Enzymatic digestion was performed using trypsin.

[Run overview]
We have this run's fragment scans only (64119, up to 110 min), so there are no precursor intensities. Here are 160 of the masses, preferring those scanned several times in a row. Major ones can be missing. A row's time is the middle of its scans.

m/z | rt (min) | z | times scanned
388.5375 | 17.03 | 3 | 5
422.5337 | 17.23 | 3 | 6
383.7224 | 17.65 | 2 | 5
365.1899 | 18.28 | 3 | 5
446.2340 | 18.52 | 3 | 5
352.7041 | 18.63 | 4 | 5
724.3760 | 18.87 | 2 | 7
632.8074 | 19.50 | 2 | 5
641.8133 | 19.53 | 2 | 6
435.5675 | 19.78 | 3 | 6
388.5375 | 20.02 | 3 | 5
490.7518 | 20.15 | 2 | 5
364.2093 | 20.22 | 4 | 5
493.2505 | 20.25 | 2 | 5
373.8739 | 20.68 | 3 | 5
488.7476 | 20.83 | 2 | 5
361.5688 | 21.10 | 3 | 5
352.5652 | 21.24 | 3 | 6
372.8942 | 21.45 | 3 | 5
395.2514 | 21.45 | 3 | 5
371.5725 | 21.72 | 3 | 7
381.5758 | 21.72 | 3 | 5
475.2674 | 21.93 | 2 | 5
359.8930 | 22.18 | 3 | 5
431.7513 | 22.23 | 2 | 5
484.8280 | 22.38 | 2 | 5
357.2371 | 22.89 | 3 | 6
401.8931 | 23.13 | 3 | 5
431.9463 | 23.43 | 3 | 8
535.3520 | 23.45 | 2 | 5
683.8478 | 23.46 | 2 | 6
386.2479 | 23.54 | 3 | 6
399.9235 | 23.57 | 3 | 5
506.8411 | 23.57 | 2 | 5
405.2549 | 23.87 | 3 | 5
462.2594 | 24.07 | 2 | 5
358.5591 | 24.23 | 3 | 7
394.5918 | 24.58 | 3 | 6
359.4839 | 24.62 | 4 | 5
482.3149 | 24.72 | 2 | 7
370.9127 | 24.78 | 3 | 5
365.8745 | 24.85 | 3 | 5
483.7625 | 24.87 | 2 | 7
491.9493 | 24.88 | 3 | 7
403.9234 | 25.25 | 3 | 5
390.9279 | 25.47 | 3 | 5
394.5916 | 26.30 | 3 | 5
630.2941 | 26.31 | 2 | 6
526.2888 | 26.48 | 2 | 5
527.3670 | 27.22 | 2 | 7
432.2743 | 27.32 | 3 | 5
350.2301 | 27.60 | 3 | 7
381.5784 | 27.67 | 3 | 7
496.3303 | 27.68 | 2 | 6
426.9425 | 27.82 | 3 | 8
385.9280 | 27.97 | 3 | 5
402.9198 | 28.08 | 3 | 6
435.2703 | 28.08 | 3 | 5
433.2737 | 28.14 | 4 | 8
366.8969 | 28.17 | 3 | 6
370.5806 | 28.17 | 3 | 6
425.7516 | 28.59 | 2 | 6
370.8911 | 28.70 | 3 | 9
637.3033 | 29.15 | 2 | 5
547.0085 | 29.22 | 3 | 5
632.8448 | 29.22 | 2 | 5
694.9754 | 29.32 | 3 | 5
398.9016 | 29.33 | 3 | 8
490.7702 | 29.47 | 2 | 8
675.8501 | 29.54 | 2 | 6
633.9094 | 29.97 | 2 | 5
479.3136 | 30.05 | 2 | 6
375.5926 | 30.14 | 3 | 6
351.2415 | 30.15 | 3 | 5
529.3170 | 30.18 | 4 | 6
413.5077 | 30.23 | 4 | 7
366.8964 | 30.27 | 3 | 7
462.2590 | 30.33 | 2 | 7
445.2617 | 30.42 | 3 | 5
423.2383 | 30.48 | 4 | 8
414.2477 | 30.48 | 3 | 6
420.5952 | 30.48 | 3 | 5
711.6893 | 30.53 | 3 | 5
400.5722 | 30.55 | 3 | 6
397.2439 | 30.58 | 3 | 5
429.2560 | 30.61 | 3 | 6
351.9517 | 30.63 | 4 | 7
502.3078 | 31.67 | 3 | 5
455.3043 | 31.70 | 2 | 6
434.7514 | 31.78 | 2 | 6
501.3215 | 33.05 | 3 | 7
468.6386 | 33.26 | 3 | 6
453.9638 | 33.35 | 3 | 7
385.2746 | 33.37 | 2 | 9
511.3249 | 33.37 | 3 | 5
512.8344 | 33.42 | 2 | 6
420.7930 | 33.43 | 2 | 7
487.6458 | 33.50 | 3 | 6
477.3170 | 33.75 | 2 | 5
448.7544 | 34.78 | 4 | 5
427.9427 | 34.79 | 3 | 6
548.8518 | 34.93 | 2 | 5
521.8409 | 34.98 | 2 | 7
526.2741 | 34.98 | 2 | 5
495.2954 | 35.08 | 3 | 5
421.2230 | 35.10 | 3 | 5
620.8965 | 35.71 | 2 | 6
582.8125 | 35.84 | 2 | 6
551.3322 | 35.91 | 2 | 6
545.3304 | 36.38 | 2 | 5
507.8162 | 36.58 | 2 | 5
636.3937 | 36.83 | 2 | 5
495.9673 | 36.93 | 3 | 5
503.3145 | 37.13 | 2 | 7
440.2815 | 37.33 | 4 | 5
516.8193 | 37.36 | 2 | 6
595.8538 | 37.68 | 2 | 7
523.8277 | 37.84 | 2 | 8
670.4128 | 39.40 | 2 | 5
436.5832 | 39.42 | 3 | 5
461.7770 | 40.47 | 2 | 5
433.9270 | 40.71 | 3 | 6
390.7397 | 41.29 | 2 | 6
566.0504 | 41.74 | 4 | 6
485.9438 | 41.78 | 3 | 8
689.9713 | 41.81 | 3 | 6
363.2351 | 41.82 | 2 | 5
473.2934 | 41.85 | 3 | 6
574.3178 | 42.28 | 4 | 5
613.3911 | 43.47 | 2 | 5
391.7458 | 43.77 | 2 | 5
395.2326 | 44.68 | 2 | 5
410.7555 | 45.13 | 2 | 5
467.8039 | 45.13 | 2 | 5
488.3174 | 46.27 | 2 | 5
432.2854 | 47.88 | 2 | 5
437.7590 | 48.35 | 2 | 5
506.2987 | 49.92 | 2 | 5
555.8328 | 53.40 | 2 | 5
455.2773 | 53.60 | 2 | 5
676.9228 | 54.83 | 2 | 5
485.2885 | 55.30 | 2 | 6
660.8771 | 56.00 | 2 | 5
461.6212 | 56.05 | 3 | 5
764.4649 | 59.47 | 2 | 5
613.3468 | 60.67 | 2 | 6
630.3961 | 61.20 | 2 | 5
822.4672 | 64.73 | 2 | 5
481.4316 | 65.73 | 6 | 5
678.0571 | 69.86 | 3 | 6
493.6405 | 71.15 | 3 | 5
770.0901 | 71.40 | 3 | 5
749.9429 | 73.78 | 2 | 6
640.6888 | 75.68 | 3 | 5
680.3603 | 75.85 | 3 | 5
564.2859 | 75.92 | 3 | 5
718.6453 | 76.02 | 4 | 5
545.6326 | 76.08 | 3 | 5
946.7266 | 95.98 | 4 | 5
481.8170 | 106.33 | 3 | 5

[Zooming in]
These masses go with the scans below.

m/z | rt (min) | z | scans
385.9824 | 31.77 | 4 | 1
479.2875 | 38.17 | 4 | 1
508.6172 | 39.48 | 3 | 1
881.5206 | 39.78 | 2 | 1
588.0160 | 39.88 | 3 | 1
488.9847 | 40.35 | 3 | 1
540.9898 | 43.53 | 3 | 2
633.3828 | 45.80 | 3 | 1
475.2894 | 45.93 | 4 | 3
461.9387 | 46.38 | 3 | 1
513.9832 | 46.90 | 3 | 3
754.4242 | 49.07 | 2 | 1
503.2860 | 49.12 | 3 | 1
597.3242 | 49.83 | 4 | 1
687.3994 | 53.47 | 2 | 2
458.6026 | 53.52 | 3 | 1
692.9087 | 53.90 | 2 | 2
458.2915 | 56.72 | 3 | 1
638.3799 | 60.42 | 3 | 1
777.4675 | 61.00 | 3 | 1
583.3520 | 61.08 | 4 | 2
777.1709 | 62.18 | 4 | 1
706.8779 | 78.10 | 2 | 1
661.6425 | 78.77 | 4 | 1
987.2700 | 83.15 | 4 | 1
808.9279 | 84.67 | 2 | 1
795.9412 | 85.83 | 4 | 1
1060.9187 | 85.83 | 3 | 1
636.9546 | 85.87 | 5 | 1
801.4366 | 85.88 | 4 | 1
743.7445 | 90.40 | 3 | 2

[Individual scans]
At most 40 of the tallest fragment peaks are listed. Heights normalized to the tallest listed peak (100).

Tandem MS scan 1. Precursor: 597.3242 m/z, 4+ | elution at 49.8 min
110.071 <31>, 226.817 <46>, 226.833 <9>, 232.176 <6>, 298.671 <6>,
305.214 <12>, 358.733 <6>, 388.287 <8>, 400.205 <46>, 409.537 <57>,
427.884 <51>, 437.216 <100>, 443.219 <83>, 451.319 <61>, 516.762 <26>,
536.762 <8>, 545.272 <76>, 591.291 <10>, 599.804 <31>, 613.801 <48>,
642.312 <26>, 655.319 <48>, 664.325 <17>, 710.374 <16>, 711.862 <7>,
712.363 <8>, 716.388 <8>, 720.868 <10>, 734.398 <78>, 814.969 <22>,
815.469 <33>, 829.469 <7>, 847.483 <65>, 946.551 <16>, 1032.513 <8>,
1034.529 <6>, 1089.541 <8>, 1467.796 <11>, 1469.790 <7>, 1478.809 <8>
Best match: (+304.21)-YQGGHNAGHTLVIN(-17.03)GEK(+304.21)
Assignment confidence: 70%
Identified fragments: 443.219 -> b10+++, 734.398 -> y4+, 545.272 -> b8++, 847.483 -> y5+, 451.319 -> y1+, 409.537 -> b9+++, 613.801 -> b9++, 655.319 -> b10-H2O++, 110.071 -> immonium H, 516.762 -> b7++, 664.325 -> b10++, 710.374 -> b4+, 946.551 -> y6+, 305.214 -> tag ion, 720.868 -> b11++, 536.762 -> b8-NH3++, 1032.513 -> b7+, 716.388 -> y4-H2O+, 1089.541 -> b8+, 712.363 -> b11-H2O++ isotope, 711.862 -> b11-H2O++, 829.469 -> y5-H2O+

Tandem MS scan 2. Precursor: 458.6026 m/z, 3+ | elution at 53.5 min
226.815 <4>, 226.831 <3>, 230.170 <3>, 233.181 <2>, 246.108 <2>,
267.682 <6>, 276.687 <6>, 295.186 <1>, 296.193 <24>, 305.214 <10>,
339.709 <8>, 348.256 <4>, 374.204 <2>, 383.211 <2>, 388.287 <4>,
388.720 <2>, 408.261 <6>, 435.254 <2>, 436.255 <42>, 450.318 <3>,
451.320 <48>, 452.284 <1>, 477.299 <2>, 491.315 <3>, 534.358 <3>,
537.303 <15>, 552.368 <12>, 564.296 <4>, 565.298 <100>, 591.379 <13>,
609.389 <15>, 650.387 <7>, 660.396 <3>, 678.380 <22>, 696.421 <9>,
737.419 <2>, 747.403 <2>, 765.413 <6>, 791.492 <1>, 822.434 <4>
Best match: (+304.21)-MELSGTK(+304.21)
Assignment confidence: 99%
Identified fragments: 565.298 -> b2+, 451.320 -> y1+, 436.255 -> b1+, 296.193 -> y3-H2O++, 678.380 -> b3+, 537.303 -> a2+, 609.389 -> y3+, 591.379 -> y3-H2O+, 552.368 -> y2+, 305.214 -> tag ion, 696.421 -> y4+, 339.709 -> y4-H2O++, 650.387 -> a3+, 408.261 -> a1+, 267.682 -> y2-H2O++, 276.687 -> y2++, 765.413 -> b4+, 822.434 -> b5+, 534.358 -> y2-H2O+, 747.403 -> b4-H2O+, 246.108 -> int. SGT, 737.419 -> a4+, 791.492 -> y5-H2O+

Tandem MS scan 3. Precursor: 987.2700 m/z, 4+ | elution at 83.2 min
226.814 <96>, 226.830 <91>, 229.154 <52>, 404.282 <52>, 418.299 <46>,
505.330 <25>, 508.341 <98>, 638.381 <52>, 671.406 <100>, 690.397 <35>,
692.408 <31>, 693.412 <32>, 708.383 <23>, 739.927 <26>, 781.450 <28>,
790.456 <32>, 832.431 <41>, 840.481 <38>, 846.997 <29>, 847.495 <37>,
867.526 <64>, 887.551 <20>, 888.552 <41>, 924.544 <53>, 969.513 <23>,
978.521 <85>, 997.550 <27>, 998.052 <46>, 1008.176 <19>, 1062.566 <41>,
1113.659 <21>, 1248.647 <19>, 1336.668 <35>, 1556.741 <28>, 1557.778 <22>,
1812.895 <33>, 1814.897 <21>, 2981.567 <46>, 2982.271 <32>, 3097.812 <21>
Best match: (+304.21)-YLHDNK(+304.21)VTIWDEWADENGNLGPVYGK(+304.21)
Assignment confidence: 90%
Identified fragments: 671.406 -> y3+, 508.341 -> y2+, 867.526 -> y5+, 924.544 -> y6+, 2981.567 -> y21-H2O+, 998.052 -> b11++ isotope, 832.431 -> b15+++, 847.495 -> b9++ isotope, 690.397 -> b6++, 790.456 -> b8++, 846.997 -> b9++, 781.450 -> b8-H2O++, 997.550 -> b11++, 739.927 -> b7++, 708.383 -> b12+++, 1008.176 -> b20+++

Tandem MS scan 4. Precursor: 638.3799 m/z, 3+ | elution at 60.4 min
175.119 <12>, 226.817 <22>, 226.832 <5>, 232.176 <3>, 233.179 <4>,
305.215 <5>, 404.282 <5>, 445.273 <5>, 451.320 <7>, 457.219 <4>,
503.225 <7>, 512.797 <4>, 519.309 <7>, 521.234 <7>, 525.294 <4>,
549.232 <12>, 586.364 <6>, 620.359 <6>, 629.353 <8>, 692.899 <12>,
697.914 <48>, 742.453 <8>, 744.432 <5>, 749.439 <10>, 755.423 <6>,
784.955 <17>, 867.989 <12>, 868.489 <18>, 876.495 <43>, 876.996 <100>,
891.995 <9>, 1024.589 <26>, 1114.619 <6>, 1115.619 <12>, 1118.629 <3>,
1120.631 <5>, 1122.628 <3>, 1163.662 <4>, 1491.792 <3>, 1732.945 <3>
Best match: (+304.21)-VDTLRPGQGVGLAVAR
Assignment confidence: 99%
Identified fragments: 697.914 -> y14++, 1024.589 -> y11+, 784.955 -> b13++, 692.899 -> b11++, 175.119 -> y1+, 749.439 -> b12++, 742.453 -> y8+, 519.309 -> b2+, 586.364 -> y6+, 620.359 -> b3+, 755.423 -> y15++, 445.273 -> b5++, 305.215 -> tag ion, 404.282 -> b1+, 512.797 -> y11++, 1163.662 -> y12-NH3+

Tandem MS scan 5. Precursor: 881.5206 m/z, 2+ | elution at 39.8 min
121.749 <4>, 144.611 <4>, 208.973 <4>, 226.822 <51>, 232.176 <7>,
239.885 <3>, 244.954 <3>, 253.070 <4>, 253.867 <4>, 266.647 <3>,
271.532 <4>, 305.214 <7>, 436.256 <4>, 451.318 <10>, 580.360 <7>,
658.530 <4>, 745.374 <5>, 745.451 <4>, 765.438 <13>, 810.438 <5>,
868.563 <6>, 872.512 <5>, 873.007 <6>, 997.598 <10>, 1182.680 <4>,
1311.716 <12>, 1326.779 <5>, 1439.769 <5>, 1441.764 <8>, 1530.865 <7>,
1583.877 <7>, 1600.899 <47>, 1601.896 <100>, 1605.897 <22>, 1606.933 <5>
Best match: (+304.21)-MK(+304.21)EGQEK(+304.21)
Assignment confidence: 99%
Identified fragments: 765.438 -> y4+, 1311.716 -> b6+, 451.318 -> y1+, 997.598 -> b3+, 580.360 -> y2+, 305.214 -> tag ion, 873.007 -> parent-NH3++, 868.563 -> b2+, 872.512 -> parent-H2O++, 1326.779 -> y6+, 1182.680 -> b5+, 436.256 -> b1+

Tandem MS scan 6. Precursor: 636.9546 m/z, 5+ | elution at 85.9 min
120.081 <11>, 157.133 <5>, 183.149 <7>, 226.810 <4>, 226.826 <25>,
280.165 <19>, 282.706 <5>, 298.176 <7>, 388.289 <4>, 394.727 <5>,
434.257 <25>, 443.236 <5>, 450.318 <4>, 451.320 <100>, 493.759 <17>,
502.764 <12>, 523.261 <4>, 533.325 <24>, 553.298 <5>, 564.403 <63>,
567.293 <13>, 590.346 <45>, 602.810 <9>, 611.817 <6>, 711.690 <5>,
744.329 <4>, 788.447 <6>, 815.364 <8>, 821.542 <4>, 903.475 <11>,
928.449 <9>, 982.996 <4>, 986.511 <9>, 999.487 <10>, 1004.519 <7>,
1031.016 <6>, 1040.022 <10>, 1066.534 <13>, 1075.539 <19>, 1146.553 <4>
Best match: (+304.21)-EVGPTDTFALYESHLNAPISVALK(+304.21)
Assignment confidence: 99%
Identified fragments: 451.320 -> y1+, 564.403 -> y2+, 590.346 -> b3+, 434.257 -> b1+, 533.325 -> b2+, 280.165 -> int. PIS-H2O, 1075.539 -> b17++, 1066.534 -> b17-H2O++, 903.475 -> b6+, 120.081 -> immonium F, 1040.022 -> b16++, 986.511 -> b7-H2O+, 298.176 -> int. PIS, 1004.519 -> b7+, 788.447 -> b5+, 1031.016 -> b16-H2O++, 282.706 -> y2++, 821.542 -> y5+, 982.996 -> b15++

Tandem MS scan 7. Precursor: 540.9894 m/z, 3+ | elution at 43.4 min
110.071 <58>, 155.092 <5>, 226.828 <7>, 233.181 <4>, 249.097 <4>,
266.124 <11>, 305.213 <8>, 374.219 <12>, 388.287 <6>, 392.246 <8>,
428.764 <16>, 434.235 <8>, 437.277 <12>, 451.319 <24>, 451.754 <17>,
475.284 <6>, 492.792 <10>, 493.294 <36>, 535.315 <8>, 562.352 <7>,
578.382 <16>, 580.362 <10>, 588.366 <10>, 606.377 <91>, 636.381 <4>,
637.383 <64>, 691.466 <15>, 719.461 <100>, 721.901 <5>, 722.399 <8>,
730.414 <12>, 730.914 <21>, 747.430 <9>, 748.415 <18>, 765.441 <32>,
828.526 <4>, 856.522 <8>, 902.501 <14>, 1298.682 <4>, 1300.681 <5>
Best match: (+304.21)-STLIHQGEK(+304.21)
Assignment confidence: 99%
Identified fragments: 719.461 -> b4+, 606.377 -> b3+, 637.383 -> y3+, 110.071 -> immonium H, 493.294 -> b2+, 765.441 -> y4+, 451.319 -> y1+, 748.415 -> y4-NH3+, 451.754 -> y5++, 578.382 -> a3+, 428.764 -> b5++, 691.466 -> a4+, 902.501 -> y5+, 374.219 -> y4-H2O++, 266.124 -> int. HQ, 580.362 -> y2+, 492.792 -> b6++, 588.366 -> b3-H2O+, 747.430 -> y4-H2O+, 305.213 -> tag ion, 392.246 -> b1+, 856.522 -> b5+, 535.315 -> parent-NH3+++, 562.352 -> y2-H2O+, 475.284 -> b2-H2O+, 828.526 -> a5+

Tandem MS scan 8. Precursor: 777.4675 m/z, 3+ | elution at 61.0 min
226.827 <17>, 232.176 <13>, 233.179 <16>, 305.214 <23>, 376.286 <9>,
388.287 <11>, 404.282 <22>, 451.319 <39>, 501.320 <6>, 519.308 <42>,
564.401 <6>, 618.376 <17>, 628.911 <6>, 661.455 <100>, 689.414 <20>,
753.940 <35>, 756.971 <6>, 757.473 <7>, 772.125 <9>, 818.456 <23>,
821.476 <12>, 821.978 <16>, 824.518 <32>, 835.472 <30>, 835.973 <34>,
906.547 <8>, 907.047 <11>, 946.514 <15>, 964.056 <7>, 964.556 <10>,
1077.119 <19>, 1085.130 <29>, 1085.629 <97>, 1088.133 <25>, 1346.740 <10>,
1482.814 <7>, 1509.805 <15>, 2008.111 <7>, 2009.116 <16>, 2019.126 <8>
Best match: (+304.21)-VDVAEQQK(+304.21)YPLK(+304.21)
Assignment confidence: 99%
Identified fragments: 661.455 -> y3+, 519.308 -> b2+, 451.319 -> y1+, 753.940 -> b8++, 835.973 -> b9++ isotope, 824.518 -> y4+, 835.472 -> b9++, 818.456 -> b5+, 305.214 -> tag ion, 404.282 -> b1+, 689.414 -> b4+, 618.376 -> b3+, 946.514 -> b6+, 907.047 -> y10++ isotope, 964.556 -> y11++ isotope, 376.286 -> a1+, 906.547 -> y10++, 964.056 -> y11++, 757.473 -> y7++ isotope, 564.401 -> y2+, 628.911 -> y5++, 756.971 -> y7++

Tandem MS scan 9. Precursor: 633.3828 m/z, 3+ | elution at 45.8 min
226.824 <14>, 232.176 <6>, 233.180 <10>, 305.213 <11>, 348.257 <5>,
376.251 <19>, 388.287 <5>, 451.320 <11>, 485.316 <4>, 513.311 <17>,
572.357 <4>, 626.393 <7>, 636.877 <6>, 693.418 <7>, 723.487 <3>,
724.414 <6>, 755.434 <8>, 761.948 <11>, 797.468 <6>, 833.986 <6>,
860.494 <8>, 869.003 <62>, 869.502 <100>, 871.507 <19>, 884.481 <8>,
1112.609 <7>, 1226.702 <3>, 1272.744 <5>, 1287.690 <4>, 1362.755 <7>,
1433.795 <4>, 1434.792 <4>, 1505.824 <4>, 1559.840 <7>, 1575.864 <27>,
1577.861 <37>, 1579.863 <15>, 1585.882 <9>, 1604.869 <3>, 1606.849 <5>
Best match: (+304.21)-AHIEEMK(+304.21)K(+304.21)
Assignment confidence: 99%
Identified fragments: 376.251 -> b1+, 513.311 -> b2+, 761.948 -> y7++, 451.320 -> y1+, 305.213 -> tag ion, 884.481 -> b5+, 755.434 -> b4+, 626.393 -> b3+, 693.418 -> y6++, 636.877 -> y5++, 724.414 -> b7++, 348.257 -> a1+, 1272.744 -> y5+, 572.357 -> y4++, 485.316 -> a2+

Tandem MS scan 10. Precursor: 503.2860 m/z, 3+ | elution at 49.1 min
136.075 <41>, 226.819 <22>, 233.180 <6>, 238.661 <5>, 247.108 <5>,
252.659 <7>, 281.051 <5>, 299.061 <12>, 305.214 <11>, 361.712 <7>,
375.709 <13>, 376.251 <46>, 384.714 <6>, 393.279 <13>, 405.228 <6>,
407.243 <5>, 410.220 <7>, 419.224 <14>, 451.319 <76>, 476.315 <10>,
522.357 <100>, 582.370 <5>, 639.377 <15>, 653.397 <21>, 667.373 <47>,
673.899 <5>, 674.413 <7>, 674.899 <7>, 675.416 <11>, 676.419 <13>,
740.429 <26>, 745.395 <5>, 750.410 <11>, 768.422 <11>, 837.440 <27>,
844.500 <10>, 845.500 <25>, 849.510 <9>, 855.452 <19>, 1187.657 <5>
Best match: (+304.21)-AQYTSMAK(+304.21)
Assignment confidence: 99%
Identified fragments: 522.357 -> y2+, 451.319 -> y1+, 667.373 -> b3+, 376.251 -> b1+, 136.075 -> immonium Y, 837.440 -> b5-H2O+, 740.429 -> y4+, 653.397 -> y3+, 855.452 -> b5+, 639.377 -> a3+, 768.422 -> b4+, 305.214 -> tag ion, 750.410 -> b4-H2O+, 476.315 -> a2+, 361.712 -> y4-H2O++

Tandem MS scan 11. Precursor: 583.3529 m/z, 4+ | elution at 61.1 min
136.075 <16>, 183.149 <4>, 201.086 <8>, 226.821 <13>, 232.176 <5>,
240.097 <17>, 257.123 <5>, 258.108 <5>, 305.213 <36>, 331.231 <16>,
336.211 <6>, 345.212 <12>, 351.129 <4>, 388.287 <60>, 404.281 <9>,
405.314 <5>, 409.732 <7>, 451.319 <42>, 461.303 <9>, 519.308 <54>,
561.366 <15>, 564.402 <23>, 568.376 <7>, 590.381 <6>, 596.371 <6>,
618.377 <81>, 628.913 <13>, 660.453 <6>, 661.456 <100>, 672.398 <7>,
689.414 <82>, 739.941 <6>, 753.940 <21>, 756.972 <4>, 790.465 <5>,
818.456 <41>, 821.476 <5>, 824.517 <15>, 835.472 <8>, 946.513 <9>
The same neutral mass as scan 8, in a different charge state and at about the same time. The peaks in common include scan 8's b8++, b9++, y1+, y2+, y3+, y4+, y5++ and y7++.
Best match: (+304.21)-VDVAEQQK(+304.21)YPLK(+304.21)
Assignment confidence: 99%
Identified fragments: 661.456 -> y3+, 689.414 -> b4+, 618.377 -> b3+, 519.308 -> b2+, 451.319 -> y1+, 818.456 -> b5+, 305.213 -> tag ion, 564.402 -> y2+, 753.940 -> b8++, 240.097 -> int. EQ-H2O, 331.231 -> y3++, 136.075 -> immonium Y, 824.517 -> y4+, 561.366 -> int. QK(+304.21), 628.913 -> y5++, 946.513 -> b6+, 404.281 -> b1+, 835.472 -> b9++, 201.086 -> int. AE, 568.376 -> int. K(+304.21)Y-CO, 590.381 -> a3+, 596.371 -> int. K(+304.21)Y, 790.465 -> a5+, 258.108 -> int. EQ, 821.476 -> int. QK(+304.21)YP, 257.123 -> int. QQ, 756.972 -> y7++

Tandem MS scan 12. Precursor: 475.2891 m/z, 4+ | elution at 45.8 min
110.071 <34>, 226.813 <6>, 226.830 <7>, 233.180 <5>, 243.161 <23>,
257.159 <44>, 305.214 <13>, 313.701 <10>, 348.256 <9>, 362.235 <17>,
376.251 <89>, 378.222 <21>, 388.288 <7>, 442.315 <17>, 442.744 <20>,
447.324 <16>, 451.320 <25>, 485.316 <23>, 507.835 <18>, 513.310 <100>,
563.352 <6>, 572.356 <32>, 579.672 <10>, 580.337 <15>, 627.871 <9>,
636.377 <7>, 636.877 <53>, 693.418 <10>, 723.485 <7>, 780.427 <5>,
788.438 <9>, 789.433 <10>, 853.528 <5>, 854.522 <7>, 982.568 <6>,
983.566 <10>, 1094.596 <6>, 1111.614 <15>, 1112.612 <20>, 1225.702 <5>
The same neutral mass as scan 9, at another charge and at about the same time. The peaks in common include that scan's b1+, b2+, y1+, y4++, y5++ and y6++.
Best match: (+304.21)-AHIEEMK(+304.21)K(+304.21)
Assignment confidence: 99%
Identified fragments: 513.310 -> b2+, 376.251 -> b1+, 636.877 -> y5++, 257.159 -> b2++, 110.071 -> immonium H, 572.356 -> y4++, 451.320 -> y1+, 485.316 -> a2+, 378.222 -> b4++, 442.744 -> b5++, 507.835 -> y3++, 442.315 -> y2++, 305.214 -> tag ion, 313.701 -> b3++, 693.418 -> y6++, 627.871 -> y5-H2O++, 348.256 -> a1+, 563.352 -> y4-H2O++

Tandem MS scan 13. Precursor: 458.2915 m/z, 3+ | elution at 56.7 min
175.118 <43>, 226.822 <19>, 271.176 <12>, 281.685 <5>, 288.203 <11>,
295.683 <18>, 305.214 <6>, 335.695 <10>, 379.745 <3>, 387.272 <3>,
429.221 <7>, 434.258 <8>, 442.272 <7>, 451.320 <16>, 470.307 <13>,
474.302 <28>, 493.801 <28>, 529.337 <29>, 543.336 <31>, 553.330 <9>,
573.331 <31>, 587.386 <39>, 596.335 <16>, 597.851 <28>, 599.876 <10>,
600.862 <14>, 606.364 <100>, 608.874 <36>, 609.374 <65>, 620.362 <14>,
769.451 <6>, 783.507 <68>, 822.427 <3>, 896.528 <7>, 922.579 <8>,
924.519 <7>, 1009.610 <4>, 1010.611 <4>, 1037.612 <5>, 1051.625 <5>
Best match: (+304.21)-ERPVLSVLR
Assignment confidence: 99%
Identified fragments: 783.507 -> y7+, 175.118 -> y1+, 587.386 -> y5+, 573.331 -> b2-NH3+, 543.336 -> b7++, 493.801 -> b6++, 474.302 -> y4+, 295.683 -> b2++, 470.307 -> y8++, 271.176 -> y2-NH3+, 288.203 -> y2+, 599.876 -> b8++, 335.695 -> b3-NH3++, 434.258 -> b1+, 922.579 -> y8-NH3+, 305.214 -> tag ion, 769.451 -> b4-NH3+, 387.272 -> y3+

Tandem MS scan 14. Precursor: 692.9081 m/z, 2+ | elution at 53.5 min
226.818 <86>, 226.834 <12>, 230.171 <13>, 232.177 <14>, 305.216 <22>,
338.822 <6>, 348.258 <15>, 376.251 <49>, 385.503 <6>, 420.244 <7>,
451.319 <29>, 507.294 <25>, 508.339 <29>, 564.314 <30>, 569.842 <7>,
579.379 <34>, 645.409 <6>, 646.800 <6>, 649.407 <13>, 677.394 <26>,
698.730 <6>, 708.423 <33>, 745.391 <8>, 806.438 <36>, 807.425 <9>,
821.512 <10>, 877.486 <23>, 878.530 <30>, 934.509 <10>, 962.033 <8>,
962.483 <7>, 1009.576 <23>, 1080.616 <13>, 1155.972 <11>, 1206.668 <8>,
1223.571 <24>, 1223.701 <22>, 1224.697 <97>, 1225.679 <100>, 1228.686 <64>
Best match: (+304.21)-AMGIEAGK(+304.21)
Assignment confidence: 99%
Identified fragments: 376.251 -> b1+, 806.438 -> b5+, 579.379 -> y3+, 708.423 -> y4+, 878.530 -> y6+, 564.314 -> b3+, 508.339 -> y2+, 451.319 -> y1+, 677.394 -> b4+, 507.294 -> b2+, 1009.576 -> y7+, 877.486 -> b6+, 305.216 -> tag ion, 348.258 -> a1+, 649.407 -> a4+, 821.512 -> y5+, 934.509 -> b7+

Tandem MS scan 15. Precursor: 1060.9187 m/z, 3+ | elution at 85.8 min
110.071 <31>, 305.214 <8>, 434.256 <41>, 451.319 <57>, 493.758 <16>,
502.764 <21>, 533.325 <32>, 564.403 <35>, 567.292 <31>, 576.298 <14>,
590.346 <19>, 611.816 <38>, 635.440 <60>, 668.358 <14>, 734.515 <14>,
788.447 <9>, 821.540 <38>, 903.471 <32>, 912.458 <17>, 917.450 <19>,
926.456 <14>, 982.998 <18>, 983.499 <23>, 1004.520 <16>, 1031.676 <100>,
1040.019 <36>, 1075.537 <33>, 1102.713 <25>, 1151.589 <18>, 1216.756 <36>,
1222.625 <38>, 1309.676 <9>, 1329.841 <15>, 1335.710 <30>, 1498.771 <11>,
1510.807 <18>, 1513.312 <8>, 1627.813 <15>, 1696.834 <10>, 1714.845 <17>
The same neutral mass as scan 6, in a different charge state and at about the same time. Recurring here: scan 6's b6+, b7+, b15++, b16++, b17++, y1+, y2+ and y5+.
Best match: (+304.21)-EVGPTDTFALYESHLNAPISVALK(+304.21)
Assignment confidence: 99%
Identified fragments: 1031.676 -> y7+, 635.440 -> y3+, 451.319 -> y1+, 434.256 -> b1+, 1222.625 -> b9+, 821.540 -> y5+, 1216.756 -> y9+, 1040.019 -> b16++, 564.403 -> y2+, 1075.537 -> b17++, 533.325 -> b2+, 903.471 -> b6+, 110.071 -> immonium H, 1335.710 -> b10+, 1102.713 -> y8+, 983.499 -> b15++ isotope, 917.450 -> b14-H2O++, 590.346 -> b3+, 982.998 -> b15++, 1151.589 -> b8+, 1714.845 -> b13+, 1004.520 -> b7+, 1329.841 -> y10+, 1627.813 -> b12+, 926.456 -> b14++, 734.515 -> y4+, 1498.771 -> b11+, 1696.834 -> b13-H2O+, 788.447 -> b5+, 305.214 -> tag ion

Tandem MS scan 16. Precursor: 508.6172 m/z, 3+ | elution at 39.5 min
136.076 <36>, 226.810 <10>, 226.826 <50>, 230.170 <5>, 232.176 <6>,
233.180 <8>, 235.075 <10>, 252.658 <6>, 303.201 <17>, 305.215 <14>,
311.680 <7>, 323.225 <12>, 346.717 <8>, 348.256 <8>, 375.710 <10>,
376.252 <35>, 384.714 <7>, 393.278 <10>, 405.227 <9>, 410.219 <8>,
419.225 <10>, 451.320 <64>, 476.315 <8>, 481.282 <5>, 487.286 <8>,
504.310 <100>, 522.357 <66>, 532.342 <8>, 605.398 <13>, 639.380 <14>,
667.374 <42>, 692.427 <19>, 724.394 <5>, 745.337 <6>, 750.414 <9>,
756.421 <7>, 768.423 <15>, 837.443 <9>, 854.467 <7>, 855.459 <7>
Against scan 10, this peptide measures about 15.99 Da heavier. Recurring here: scan 10's b1+, b3+, b4+, b5+, y1+ and y2+. Moved by the same mass: that scan's y4+ to 756.421.
Best match: (+304.21)-AQYTSM(+15.99)AK(+304.21)
Assignment confidence: 99%
Identified fragments: 504.310 -> b2+, 522.357 -> y2+, 451.320 -> y1+, 667.374 -> b3+, 136.076 -> immonium Y, 376.252 -> b1+, 692.427 -> y4-CH4SO+, 768.423 -> b4+, 305.215 -> tag ion, 639.380 -> a3+, 605.398 -> y3-CH4SO+, 235.075 -> int. SM(+15.99), 837.443 -> b5-H2O+, 750.414 -> b4-H2O+, 348.256 -> a1+, 487.286 -> b2-NH3+, 476.315 -> a2+, 756.421 -> y4+, 855.459 -> b5+

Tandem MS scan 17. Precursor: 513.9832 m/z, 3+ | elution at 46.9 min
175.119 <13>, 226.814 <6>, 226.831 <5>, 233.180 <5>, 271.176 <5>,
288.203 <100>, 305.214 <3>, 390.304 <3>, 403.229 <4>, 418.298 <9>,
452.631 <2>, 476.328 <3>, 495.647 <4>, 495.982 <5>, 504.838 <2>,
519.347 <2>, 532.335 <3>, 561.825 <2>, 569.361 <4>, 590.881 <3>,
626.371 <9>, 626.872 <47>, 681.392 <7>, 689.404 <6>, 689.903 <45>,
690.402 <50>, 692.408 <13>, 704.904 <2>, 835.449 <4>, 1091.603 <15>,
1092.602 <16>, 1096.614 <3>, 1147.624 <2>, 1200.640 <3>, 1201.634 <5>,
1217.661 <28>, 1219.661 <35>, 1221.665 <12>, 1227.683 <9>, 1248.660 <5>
Best match: (+304.21)-ITK(+304.21)GEDLR
Assignment confidence: 99%
Identified fragments: 288.203 -> y2+, 626.872 -> b6++, 175.119 -> y1+, 418.298 -> b1+, 271.176 -> y2-NH3+, 403.229 -> y3+, 569.361 -> b5++, 305.214 -> tag ion, 390.304 -> a1+, 476.328 -> b3++, 504.838 -> b4++, 561.825 -> y7++, 519.347 -> b2+

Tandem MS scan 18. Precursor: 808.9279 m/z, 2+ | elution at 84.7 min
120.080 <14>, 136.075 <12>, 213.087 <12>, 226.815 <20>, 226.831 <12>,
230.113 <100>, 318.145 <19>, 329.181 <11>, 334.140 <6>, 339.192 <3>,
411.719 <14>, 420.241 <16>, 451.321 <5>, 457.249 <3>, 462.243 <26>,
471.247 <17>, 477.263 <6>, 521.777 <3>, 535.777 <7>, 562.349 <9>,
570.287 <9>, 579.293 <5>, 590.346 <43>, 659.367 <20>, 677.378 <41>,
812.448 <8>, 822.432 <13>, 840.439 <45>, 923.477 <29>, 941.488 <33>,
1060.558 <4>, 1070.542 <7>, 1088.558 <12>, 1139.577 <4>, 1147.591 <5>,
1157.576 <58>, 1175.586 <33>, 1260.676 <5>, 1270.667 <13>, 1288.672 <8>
Best match: (+304.21)-DGISYTFSIVPN
Assignment confidence: 99%
Identified fragments: 230.113 -> y2+, 1157.576 -> b8-H2O+, 840.439 -> b5+, 590.346 -> b3+, 677.378 -> b4+, 941.488 -> b6+, 1175.586 -> b8+, 923.477 -> b6-H2O+, 659.367 -> b4-H2O+, 420.241 -> b1+, 120.080 -> immonium F, 1270.667 -> b9-H2O+, 822.432 -> b5-H2O+, 213.087 -> y2-NH3+, 136.075 -> immonium Y, 1088.558 -> b7+, 329.181 -> y3+, 562.349 -> a3+, 1288.672 -> b9+, 812.448 -> a5+, 1070.542 -> b7-H2O+, 477.263 -> b2+, 1260.676 -> a9+, 1147.591 -> a8+, 1060.558 -> a7+

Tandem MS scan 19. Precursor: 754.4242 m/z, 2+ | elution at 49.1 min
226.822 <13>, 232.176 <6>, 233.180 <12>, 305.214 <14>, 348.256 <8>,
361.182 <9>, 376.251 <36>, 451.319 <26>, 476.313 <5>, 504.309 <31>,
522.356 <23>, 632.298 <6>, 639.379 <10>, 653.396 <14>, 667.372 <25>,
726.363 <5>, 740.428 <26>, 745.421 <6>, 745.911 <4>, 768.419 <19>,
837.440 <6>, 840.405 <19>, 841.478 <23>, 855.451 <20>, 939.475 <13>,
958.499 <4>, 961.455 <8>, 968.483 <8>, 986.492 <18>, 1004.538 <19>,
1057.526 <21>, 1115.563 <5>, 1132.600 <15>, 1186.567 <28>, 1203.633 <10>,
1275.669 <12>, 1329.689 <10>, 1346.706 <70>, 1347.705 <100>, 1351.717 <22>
Same neutral mass as scan 10, in a different charge state and at about the same time. Recurring here: scan 10's b1+, b3+, b4+, b5+, y1+, y2+, y3+ and y4+.
Best match: (+304.21)-AQYTSMAK(+304.21)
Assignment confidence: 99%
Identified fragments: 376.251 -> b1+, 504.309 -> b2+, 740.428 -> y4+, 451.319 -> y1+, 667.372 -> b3+, 522.356 -> y2+, 841.478 -> y5+, 1057.526 -> b7+, 855.451 -> b5+, 768.419 -> b4+, 1004.538 -> y6+, 986.492 -> b6+, 1132.600 -> y7+, 653.396 -> y3+, 305.214 -> tag ion, 639.379 -> a3+, 348.256 -> a1+, 968.483 -> b6-H2O+, 837.440 -> b5-H2O+, 745.421 -> parent-H2O++, 1115.563 -> y7-NH3+, 476.313 -> a2+, 745.911 -> parent-NH3++, 958.499 -> a6+
Probably mixed in: (+304.21)-EEYNVHPQSIEGVDEGR/3 at m/z 754.70, with 361.182 -> y3+, 632.298 -> y6+, 726.363 -> b3+, 840.405 -> b4+, 939.475 -> b5+, 961.455 -> y9+, 1186.567 -> y11+

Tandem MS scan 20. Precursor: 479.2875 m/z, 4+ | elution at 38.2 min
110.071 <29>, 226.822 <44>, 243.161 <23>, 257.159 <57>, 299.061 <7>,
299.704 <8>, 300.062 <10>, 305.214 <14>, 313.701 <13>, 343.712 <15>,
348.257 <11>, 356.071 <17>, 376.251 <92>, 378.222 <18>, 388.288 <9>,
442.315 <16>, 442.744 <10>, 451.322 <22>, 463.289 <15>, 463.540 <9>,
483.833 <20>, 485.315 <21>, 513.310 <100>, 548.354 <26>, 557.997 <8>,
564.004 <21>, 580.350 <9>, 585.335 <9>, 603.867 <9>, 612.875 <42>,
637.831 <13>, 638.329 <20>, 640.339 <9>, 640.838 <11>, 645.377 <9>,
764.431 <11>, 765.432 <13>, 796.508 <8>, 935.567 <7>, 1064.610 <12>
Relative to scan 12, this peptide measures about 15.99 Da heavier. The peaks in common include scan 12's b1+, b2+, b2++, b3++, b4++, b5++, y1+ and y2++. Moved by the same mass, divided by the ion's charge: that scan's y4++ to 580.350.
Best match: (+304.21)-AHIEEM(+15.99)K(+304.21)K(+304.21)
Assignment confidence: 99%
Identified fragments: 513.310 -> b2+, 376.251 -> b1+, 257.159 -> b2++, 110.071 -> immonium H, 548.354 -> y4-CH4SO++, 451.322 -> y1+, 485.315 -> a2+, 378.222 -> b4++, 442.315 -> y2++, 463.289 -> parent-CH4SO++++, 305.214 -> tag ion, 313.701 -> b3++, 348.257 -> a1+, 442.744 -> b5++, 463.540 -> parent-CH4SO++++ isotope, 580.350 -> y4++

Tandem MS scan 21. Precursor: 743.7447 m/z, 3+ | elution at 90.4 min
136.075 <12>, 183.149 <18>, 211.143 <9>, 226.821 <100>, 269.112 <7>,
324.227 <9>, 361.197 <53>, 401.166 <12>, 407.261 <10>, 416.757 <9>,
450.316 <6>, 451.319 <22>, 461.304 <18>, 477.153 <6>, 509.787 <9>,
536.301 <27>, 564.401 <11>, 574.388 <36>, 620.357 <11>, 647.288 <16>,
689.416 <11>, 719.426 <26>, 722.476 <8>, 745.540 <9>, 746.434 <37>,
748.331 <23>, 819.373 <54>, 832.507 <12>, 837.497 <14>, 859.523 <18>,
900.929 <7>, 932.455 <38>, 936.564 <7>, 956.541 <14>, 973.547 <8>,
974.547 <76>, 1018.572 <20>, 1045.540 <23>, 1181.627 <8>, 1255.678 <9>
Best match: (+304.21)-GVLN(+0.98)GIDPILIATGNDWR
Assignment confidence: 99%
Identified fragments: 974.547 -> b7+, 819.373 -> y7+, 361.197 -> y2+, 932.455 -> y8+, 746.434 -> b5+, 574.388 -> b3+, 748.331 -> y6+, 1045.540 -> y9+, 461.304 -> b2+, 859.523 -> b6+, 183.149 -> int. PI-CO, 647.288 -> y5+, 956.541 -> b7-H2O+, 401.166 -> int. N(+0.98)GID, 689.416 -> b4+, 211.143 -> int. PI, 324.227 -> int. PIL, 1255.678 -> y11+

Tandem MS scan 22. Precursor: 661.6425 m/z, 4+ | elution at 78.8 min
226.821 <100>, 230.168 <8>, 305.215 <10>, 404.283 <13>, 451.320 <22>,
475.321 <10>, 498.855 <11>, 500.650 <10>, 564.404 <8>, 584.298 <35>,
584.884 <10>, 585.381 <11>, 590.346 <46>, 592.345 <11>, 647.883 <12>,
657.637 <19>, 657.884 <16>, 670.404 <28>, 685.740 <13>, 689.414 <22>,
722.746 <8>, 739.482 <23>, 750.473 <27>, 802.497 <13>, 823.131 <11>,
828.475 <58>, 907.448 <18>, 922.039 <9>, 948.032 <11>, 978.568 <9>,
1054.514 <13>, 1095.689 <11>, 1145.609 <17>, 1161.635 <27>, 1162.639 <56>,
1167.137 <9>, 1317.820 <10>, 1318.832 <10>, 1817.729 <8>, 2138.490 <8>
Best match: unknown

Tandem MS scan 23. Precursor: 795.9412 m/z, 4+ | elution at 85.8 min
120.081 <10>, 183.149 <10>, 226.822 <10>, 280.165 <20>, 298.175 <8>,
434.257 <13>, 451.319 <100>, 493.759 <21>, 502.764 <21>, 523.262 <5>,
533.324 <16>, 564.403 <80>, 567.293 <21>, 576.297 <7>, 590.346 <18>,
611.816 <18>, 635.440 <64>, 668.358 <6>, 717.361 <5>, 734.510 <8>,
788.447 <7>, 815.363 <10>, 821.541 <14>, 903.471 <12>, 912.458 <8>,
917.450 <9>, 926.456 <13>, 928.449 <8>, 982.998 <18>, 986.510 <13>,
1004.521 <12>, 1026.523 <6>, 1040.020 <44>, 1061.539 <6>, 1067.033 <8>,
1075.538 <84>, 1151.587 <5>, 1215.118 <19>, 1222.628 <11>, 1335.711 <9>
The same neutral mass as scan 6, in a different charge state and at about the same time. The peaks in common include scan 6's b6+, b7+, b15++, b16++, b17++, y1+, y2+ and y5+.
Best match: (+304.21)-EVGPTDTFALYESHLNAPISVALK(+304.21)
Assignment confidence: 99%
Identified fragments: 451.319 -> y1+, 1075.538 -> b17++, 564.403 -> y2+, 635.440 -> y3+, 1040.020 -> b16++, 280.165 -> int. PIS-H2O, 1215.118 -> b20-H2O++, 982.998 -> b15++, 590.346 -> b3+, 533.324 -> b2+, 821.541 -> y5+, 926.456 -> b14++, 986.510 -> b7-H2O+, 434.257 -> b1+, 903.471 -> b6+, 1004.521 -> b7+, 1222.628 -> b9+, 120.081 -> immonium F, 917.450 -> b14-H2O++, 1335.711 -> b10+, 734.510 -> y4+, 298.175 -> int. PIS, 1067.033 -> b17-NH3++, 788.447 -> b5+, 1151.587 -> b8+

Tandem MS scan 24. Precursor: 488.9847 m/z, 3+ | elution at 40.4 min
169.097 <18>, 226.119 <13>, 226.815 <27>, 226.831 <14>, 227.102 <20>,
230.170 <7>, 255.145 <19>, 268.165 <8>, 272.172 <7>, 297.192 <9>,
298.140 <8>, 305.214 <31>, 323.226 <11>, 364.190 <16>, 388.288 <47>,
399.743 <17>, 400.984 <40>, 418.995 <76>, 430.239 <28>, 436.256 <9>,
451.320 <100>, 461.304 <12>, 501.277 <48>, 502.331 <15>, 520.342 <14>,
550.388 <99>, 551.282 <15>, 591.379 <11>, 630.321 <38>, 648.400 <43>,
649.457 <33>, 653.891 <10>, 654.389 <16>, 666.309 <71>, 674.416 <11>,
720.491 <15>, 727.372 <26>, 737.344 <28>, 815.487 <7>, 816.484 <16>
Best match: K(+304.21)SAGPAVVK(+304.21)
Assignment confidence: 95%
Identified fragments: 451.320 -> y1+, 550.388 -> y2+, 648.400 -> b4+, 649.457 -> y3+, 305.214 -> tag ion, 399.743 -> b6-H2O++, 816.484 -> b6+, 502.331 -> b2-H2O+, 720.491 -> y4+, 520.342 -> b2+, 226.119 -> int. AGP, 591.379 -> b3+, 268.165 -> int. PAV

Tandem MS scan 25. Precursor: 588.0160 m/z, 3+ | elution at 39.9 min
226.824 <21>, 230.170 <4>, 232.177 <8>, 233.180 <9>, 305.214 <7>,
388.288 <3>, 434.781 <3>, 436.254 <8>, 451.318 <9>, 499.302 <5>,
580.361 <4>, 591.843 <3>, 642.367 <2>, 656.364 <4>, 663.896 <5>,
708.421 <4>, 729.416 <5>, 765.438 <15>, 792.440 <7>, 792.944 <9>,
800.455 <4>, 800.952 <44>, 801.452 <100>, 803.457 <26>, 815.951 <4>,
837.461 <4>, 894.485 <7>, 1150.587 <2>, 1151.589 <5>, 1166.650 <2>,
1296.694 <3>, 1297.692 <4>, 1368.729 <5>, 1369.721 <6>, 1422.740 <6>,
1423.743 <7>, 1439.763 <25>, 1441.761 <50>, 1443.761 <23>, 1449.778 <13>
The same neutral mass as scan 5, at another charge and at about the same time. The peaks in common include that scan's b1+, y1+, y2+ and y4+.
Best match: (+304.21)-MK(+304.21)EGQEK(+304.21)
Assignment confidence: 90%
Identified fragments: 765.438 -> y4+, 451.318 -> y1+, 436.254 -> b1+, 894.485 -> y5+, 305.214 -> tag ion, 499.302 -> b3++, 663.896 -> y6++, 708.421 -> y3+, 656.364 -> b6++, 580.361 -> y2+, 434.781 -> b2++, 591.843 -> b5++

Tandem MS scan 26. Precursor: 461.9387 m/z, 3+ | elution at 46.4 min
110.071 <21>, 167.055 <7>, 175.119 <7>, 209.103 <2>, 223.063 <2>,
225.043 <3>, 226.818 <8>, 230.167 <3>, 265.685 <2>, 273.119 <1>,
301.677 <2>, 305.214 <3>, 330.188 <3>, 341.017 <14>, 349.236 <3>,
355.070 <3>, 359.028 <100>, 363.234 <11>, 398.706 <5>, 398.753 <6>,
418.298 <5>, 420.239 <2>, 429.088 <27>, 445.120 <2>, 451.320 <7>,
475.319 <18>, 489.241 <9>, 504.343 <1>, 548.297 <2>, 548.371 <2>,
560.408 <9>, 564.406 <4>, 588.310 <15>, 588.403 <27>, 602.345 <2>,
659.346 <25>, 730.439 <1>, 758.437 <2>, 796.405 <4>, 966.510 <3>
Best match: (+304.21)-IGLHAVAQDR
Assignment confidence: 99%
Identified fragments: 588.403 -> b3+, 659.346 -> y6+, 110.071 -> immonium H, 475.319 -> b2+, 588.310 -> y5+, 363.234 -> b4++, 489.241 -> y4+, 560.408 -> a3+, 175.119 -> y1+, 398.753 -> b5++, 418.298 -> b1+, 398.706 -> y7++, 796.405 -> y7+, 966.510 -> y9+, 305.214 -> tag ion, 209.103 -> int. HA, 273.119 -> y2-NH3+

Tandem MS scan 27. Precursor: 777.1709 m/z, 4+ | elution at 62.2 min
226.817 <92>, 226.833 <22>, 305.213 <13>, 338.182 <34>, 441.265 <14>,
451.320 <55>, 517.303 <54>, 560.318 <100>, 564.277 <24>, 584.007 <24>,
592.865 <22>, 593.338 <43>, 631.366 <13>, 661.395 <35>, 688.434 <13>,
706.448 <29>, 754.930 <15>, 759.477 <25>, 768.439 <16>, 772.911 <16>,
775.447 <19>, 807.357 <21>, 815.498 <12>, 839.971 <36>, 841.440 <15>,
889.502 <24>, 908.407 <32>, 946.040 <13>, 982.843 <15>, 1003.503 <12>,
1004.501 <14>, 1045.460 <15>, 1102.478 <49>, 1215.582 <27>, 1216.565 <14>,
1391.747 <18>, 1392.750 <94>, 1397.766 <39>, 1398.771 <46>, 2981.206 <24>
Best match: (+304.21)-K(+304.21)FAQTHIDEVIIGHTNEPEYR
Assignment confidence: 99%
Identified fragments: 560.318 -> b9+++, 517.303 -> b8+++, 1102.478 -> y9+, 593.338 -> b10+++, 839.971 -> b9++, 661.395 -> b6++, 338.182 -> y2+, 908.407 -> y7+, 1215.582 -> y10+, 564.277 -> y4+, 889.502 -> b10++, 592.865 -> b5++, 807.357 -> y6+, 775.447 -> b8++, 772.911 -> parent-NH3++++, 1045.460 -> y8+, 441.265 -> b6+++, 305.213 -> tag ion, 946.040 -> b11++

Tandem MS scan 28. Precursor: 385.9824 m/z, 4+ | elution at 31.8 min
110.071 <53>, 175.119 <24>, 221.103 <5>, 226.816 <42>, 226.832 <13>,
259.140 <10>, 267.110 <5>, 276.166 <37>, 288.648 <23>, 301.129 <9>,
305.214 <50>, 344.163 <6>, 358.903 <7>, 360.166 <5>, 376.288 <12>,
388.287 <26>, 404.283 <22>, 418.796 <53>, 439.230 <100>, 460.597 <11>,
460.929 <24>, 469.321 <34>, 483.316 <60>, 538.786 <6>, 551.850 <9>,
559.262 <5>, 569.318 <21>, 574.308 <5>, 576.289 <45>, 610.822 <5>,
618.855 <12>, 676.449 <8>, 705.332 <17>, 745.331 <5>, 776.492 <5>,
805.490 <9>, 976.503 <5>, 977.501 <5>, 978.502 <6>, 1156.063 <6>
Best match: (+304.21)-VK(+304.21)EHYTR
Assignment confidence: 99%
Identified fragments: 439.230 -> y3+, 483.316 -> b3++, 418.796 -> b2++, 110.071 -> immonium H, 305.214 -> tag ion, 576.289 -> y4+, 276.166 -> y2+, 175.119 -> y1+, 288.648 -> y4++, 404.283 -> b1+, 569.318 -> y6++, 705.332 -> y5+, 376.288 -> a1+, 259.140 -> y2-NH3+, 551.850 -> b4++, 301.129 -> int. HY, 344.163 -> y5-H2O++, 559.262 -> y4-NH3+, 267.110 -> int. EH

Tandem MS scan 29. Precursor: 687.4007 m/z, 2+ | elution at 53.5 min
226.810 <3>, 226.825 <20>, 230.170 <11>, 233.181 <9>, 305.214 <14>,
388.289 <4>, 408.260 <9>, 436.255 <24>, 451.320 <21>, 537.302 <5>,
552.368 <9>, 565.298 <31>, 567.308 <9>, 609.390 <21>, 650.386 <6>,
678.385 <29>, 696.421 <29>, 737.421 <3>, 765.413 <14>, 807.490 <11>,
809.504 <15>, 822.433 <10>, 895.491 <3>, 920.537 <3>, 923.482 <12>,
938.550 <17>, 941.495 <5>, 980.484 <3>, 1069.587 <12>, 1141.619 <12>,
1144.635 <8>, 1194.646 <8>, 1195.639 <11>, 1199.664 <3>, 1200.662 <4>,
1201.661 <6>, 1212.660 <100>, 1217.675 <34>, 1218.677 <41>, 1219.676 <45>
Same neutral mass as scan 2, at another charge and at about the same time. Recurring here: scan 2's b2+, b3+, b4+, b5+, y1+, y2+, y3+ and y4+.
Best match: (+304.21)-MELSGTK(+304.21)
Assignment confidence: 99%
Identified fragments: 565.298 -> b2+, 696.421 -> y4+, 678.385 -> b3+, 436.255 -> b1+, 451.320 -> y1+, 609.390 -> y3+, 938.550 -> y6+, 809.504 -> y5+, 765.413 -> b4+, 305.214 -> tag ion, 923.482 -> b6+, 822.433 -> b5+, 552.368 -> y2+, 408.260 -> a1+, 650.386 -> a3+, 537.302 -> a2+, 895.491 -> a6+, 737.421 -> a4+, 920.537 -> y6-H2O+

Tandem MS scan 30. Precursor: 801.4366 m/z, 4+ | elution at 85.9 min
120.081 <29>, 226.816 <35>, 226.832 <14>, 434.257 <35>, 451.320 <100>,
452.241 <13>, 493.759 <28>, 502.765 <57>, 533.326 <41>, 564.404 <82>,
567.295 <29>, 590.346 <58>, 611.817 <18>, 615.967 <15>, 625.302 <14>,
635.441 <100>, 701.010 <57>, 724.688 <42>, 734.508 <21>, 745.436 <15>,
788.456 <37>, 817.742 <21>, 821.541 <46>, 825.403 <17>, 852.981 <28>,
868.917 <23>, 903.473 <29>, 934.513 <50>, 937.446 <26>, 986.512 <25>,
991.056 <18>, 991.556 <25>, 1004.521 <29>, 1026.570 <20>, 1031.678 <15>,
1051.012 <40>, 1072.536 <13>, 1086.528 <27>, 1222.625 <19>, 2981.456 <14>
Compared with scan 6, this peptide measures about 21.98 Da heavier. Shared peaks include scan 6's b1+, b2+, b3+, b6+, b7+, y1+, y2+ and y5+. Moved by the same mass, divided by the ion's charge: scan 6's b16++ to 1051.012, b17++ to 1086.528.
Best match: (+304.21)-EVGPTDTFALYESHLNAPISVALK(+304.21) and a sodium ion in place of a proton (+21.982 Da), position not fixed by the fragments
Assignment confidence: 90%
Identified fragments: 451.320 -> y1+, 635.441 -> y3+, 564.404 -> y2+, 590.346 -> b3+, 934.513 -> y14++, 821.541 -> y5+, 533.326 -> b2+, 1051.012 -> b16++, 434.257 -> b1+, 903.473 -> b6+, 120.081 -> immonium F, 1004.521 -> b7+, 852.981 -> y13++, 1086.528 -> b17++, 937.446 -> b14++, 986.512 -> b7-H2O+, 991.556 -> y15++ isotope, 734.508 -> y4+, 1026.570 -> y16++, 1222.625 -> b9+, 991.056 -> y15++, 1031.678 -> y7+

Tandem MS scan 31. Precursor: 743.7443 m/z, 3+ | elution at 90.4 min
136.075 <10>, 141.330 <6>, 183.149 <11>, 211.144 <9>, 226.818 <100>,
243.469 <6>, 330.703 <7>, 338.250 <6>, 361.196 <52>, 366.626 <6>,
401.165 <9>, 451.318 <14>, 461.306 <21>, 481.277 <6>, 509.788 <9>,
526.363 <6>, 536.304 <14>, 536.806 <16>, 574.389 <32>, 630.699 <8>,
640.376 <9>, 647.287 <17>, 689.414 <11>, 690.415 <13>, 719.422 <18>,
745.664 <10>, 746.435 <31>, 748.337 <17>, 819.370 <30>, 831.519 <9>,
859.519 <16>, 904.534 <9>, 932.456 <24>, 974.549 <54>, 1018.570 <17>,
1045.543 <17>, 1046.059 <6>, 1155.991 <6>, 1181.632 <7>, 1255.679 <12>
The same precursor as scan 21 and at about the same time. Shared peaks include scan 21's b7+, y2+, y5+, y6+, y7+, y8+, y9+ and y11+.
Best match: (+304.21)-GVLN(+0.98)GIDPILIATGNDWR
Assignment confidence: 99%
Identified fragments: 974.549 -> b7+, 361.196 -> y2+, 574.389 -> b3+, 746.435 -> b5+, 819.370 -> y7+, 932.456 -> y8+, 461.306 -> b2+, 647.287 -> y5+, 1045.543 -> y9+, 748.337 -> y6+, 859.519 -> b6+, 1255.679 -> y11+, 689.414 -> b4+, 183.149 -> int. PI-CO, 401.165 -> int. N(+0.98)GID, 211.144 -> int. PI, 831.519 -> a6+

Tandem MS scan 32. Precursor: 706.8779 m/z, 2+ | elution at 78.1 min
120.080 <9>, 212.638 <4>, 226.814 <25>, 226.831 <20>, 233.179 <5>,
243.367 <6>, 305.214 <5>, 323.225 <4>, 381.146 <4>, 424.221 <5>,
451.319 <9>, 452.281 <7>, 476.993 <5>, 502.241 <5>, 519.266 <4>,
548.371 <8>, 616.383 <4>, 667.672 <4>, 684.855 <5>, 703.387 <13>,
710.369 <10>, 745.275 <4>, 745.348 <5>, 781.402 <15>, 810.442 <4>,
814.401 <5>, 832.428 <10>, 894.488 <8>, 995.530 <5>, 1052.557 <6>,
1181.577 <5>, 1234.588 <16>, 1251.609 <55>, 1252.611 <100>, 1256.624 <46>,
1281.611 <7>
Best match: (+304.21)-FEEALTGWR
Assignment confidence: 99%
Identified fragments: 781.402 -> b4+, 703.387 -> y6+, 832.428 -> y7+, 710.369 -> b3+, 120.080 -> immonium F, 894.488 -> b5+, 452.281 -> b1+, 1052.557 -> b7+, 305.214 -> tag ion, 502.241 -> y4-NH3+, 995.530 -> b6+, 519.266 -> y4+

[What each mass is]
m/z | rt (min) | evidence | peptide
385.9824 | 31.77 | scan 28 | (+304.21)-VK(+304.21)EHYTR
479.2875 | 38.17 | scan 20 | (+304.21)-AHIEEM(+15.99)K(+304.21)K(+304.21)
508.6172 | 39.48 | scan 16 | (+304.21)-AQYTSM(+15.99)AK(+304.21)
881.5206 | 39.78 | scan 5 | (+304.21)-MK(+304.21)EGQEK(+304.21)
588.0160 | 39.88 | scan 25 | (+304.21)-MK(+304.21)EGQEK(+304.21)
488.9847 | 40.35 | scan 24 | K(+304.21)SAGPAVVK(+304.21)
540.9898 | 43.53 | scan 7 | (+304.21)-STLIHQGEK(+304.21)
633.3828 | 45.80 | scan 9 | (+304.21)-AHIEEMK(+304.21)K(+304.21)
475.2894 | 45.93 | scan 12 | (+304.21)-AHIEEMK(+304.21)K(+304.21)
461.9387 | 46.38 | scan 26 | (+304.21)-IGLHAVAQDR
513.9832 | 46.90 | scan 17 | (+304.21)-ITK(+304.21)GEDLR
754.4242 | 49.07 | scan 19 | (+304.21)-AQYTSMAK(+304.21)
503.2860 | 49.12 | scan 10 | (+304.21)-AQYTSMAK(+304.21)
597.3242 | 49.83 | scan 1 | (+304.21)-YQGGHNAGHTLVIN(-17.03)GEK(+304.21) (uncertain)
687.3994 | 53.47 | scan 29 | (+304.21)-MELSGTK(+304.21)
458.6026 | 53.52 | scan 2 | (+304.21)-MELSGTK(+304.21)
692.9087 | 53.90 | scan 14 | (+304.21)-AMGIEAGK(+304.21)
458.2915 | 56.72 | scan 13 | (+304.21)-ERPVLSVLR
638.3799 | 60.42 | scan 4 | (+304.21)-VDTLRPGQGVGLAVAR
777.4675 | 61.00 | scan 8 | (+304.21)-VDVAEQQK(+304.21)YPLK(+304.21)
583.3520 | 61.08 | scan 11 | (+304.21)-VDVAEQQK(+304.21)YPLK(+304.21)
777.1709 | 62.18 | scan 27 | (+304.21)-K(+304.21)FAQTHIDEVIIGHTNEPEYR
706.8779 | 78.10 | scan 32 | (+304.21)-FEEALTGWR
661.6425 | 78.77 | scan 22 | not assigned
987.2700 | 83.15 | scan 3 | (+304.21)-YLHDNK(+304.21)VTIWDEWADENGNLGPVYGK(+304.21)
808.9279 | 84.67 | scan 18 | (+304.21)-DGISYTFSIVPN
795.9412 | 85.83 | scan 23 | (+304.21)-EVGPTDTFALYESHLNAPISVALK(+304.21)
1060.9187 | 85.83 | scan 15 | (+304.21)-EVGPTDTFALYESHLNAPISVALK(+304.21)
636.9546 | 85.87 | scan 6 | (+304.21)-EVGPTDTFALYESHLNAPISVALK(+304.21)
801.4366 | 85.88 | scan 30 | (+304.21)-EVGPTDTFALYESHLNAPISVALK(+304.21) with a sodium ion in place of a proton (+21.982 Da) (unlocalised)
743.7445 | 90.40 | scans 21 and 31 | (+304.21)-GVLN(+0.98)GIDPILIATGNDWR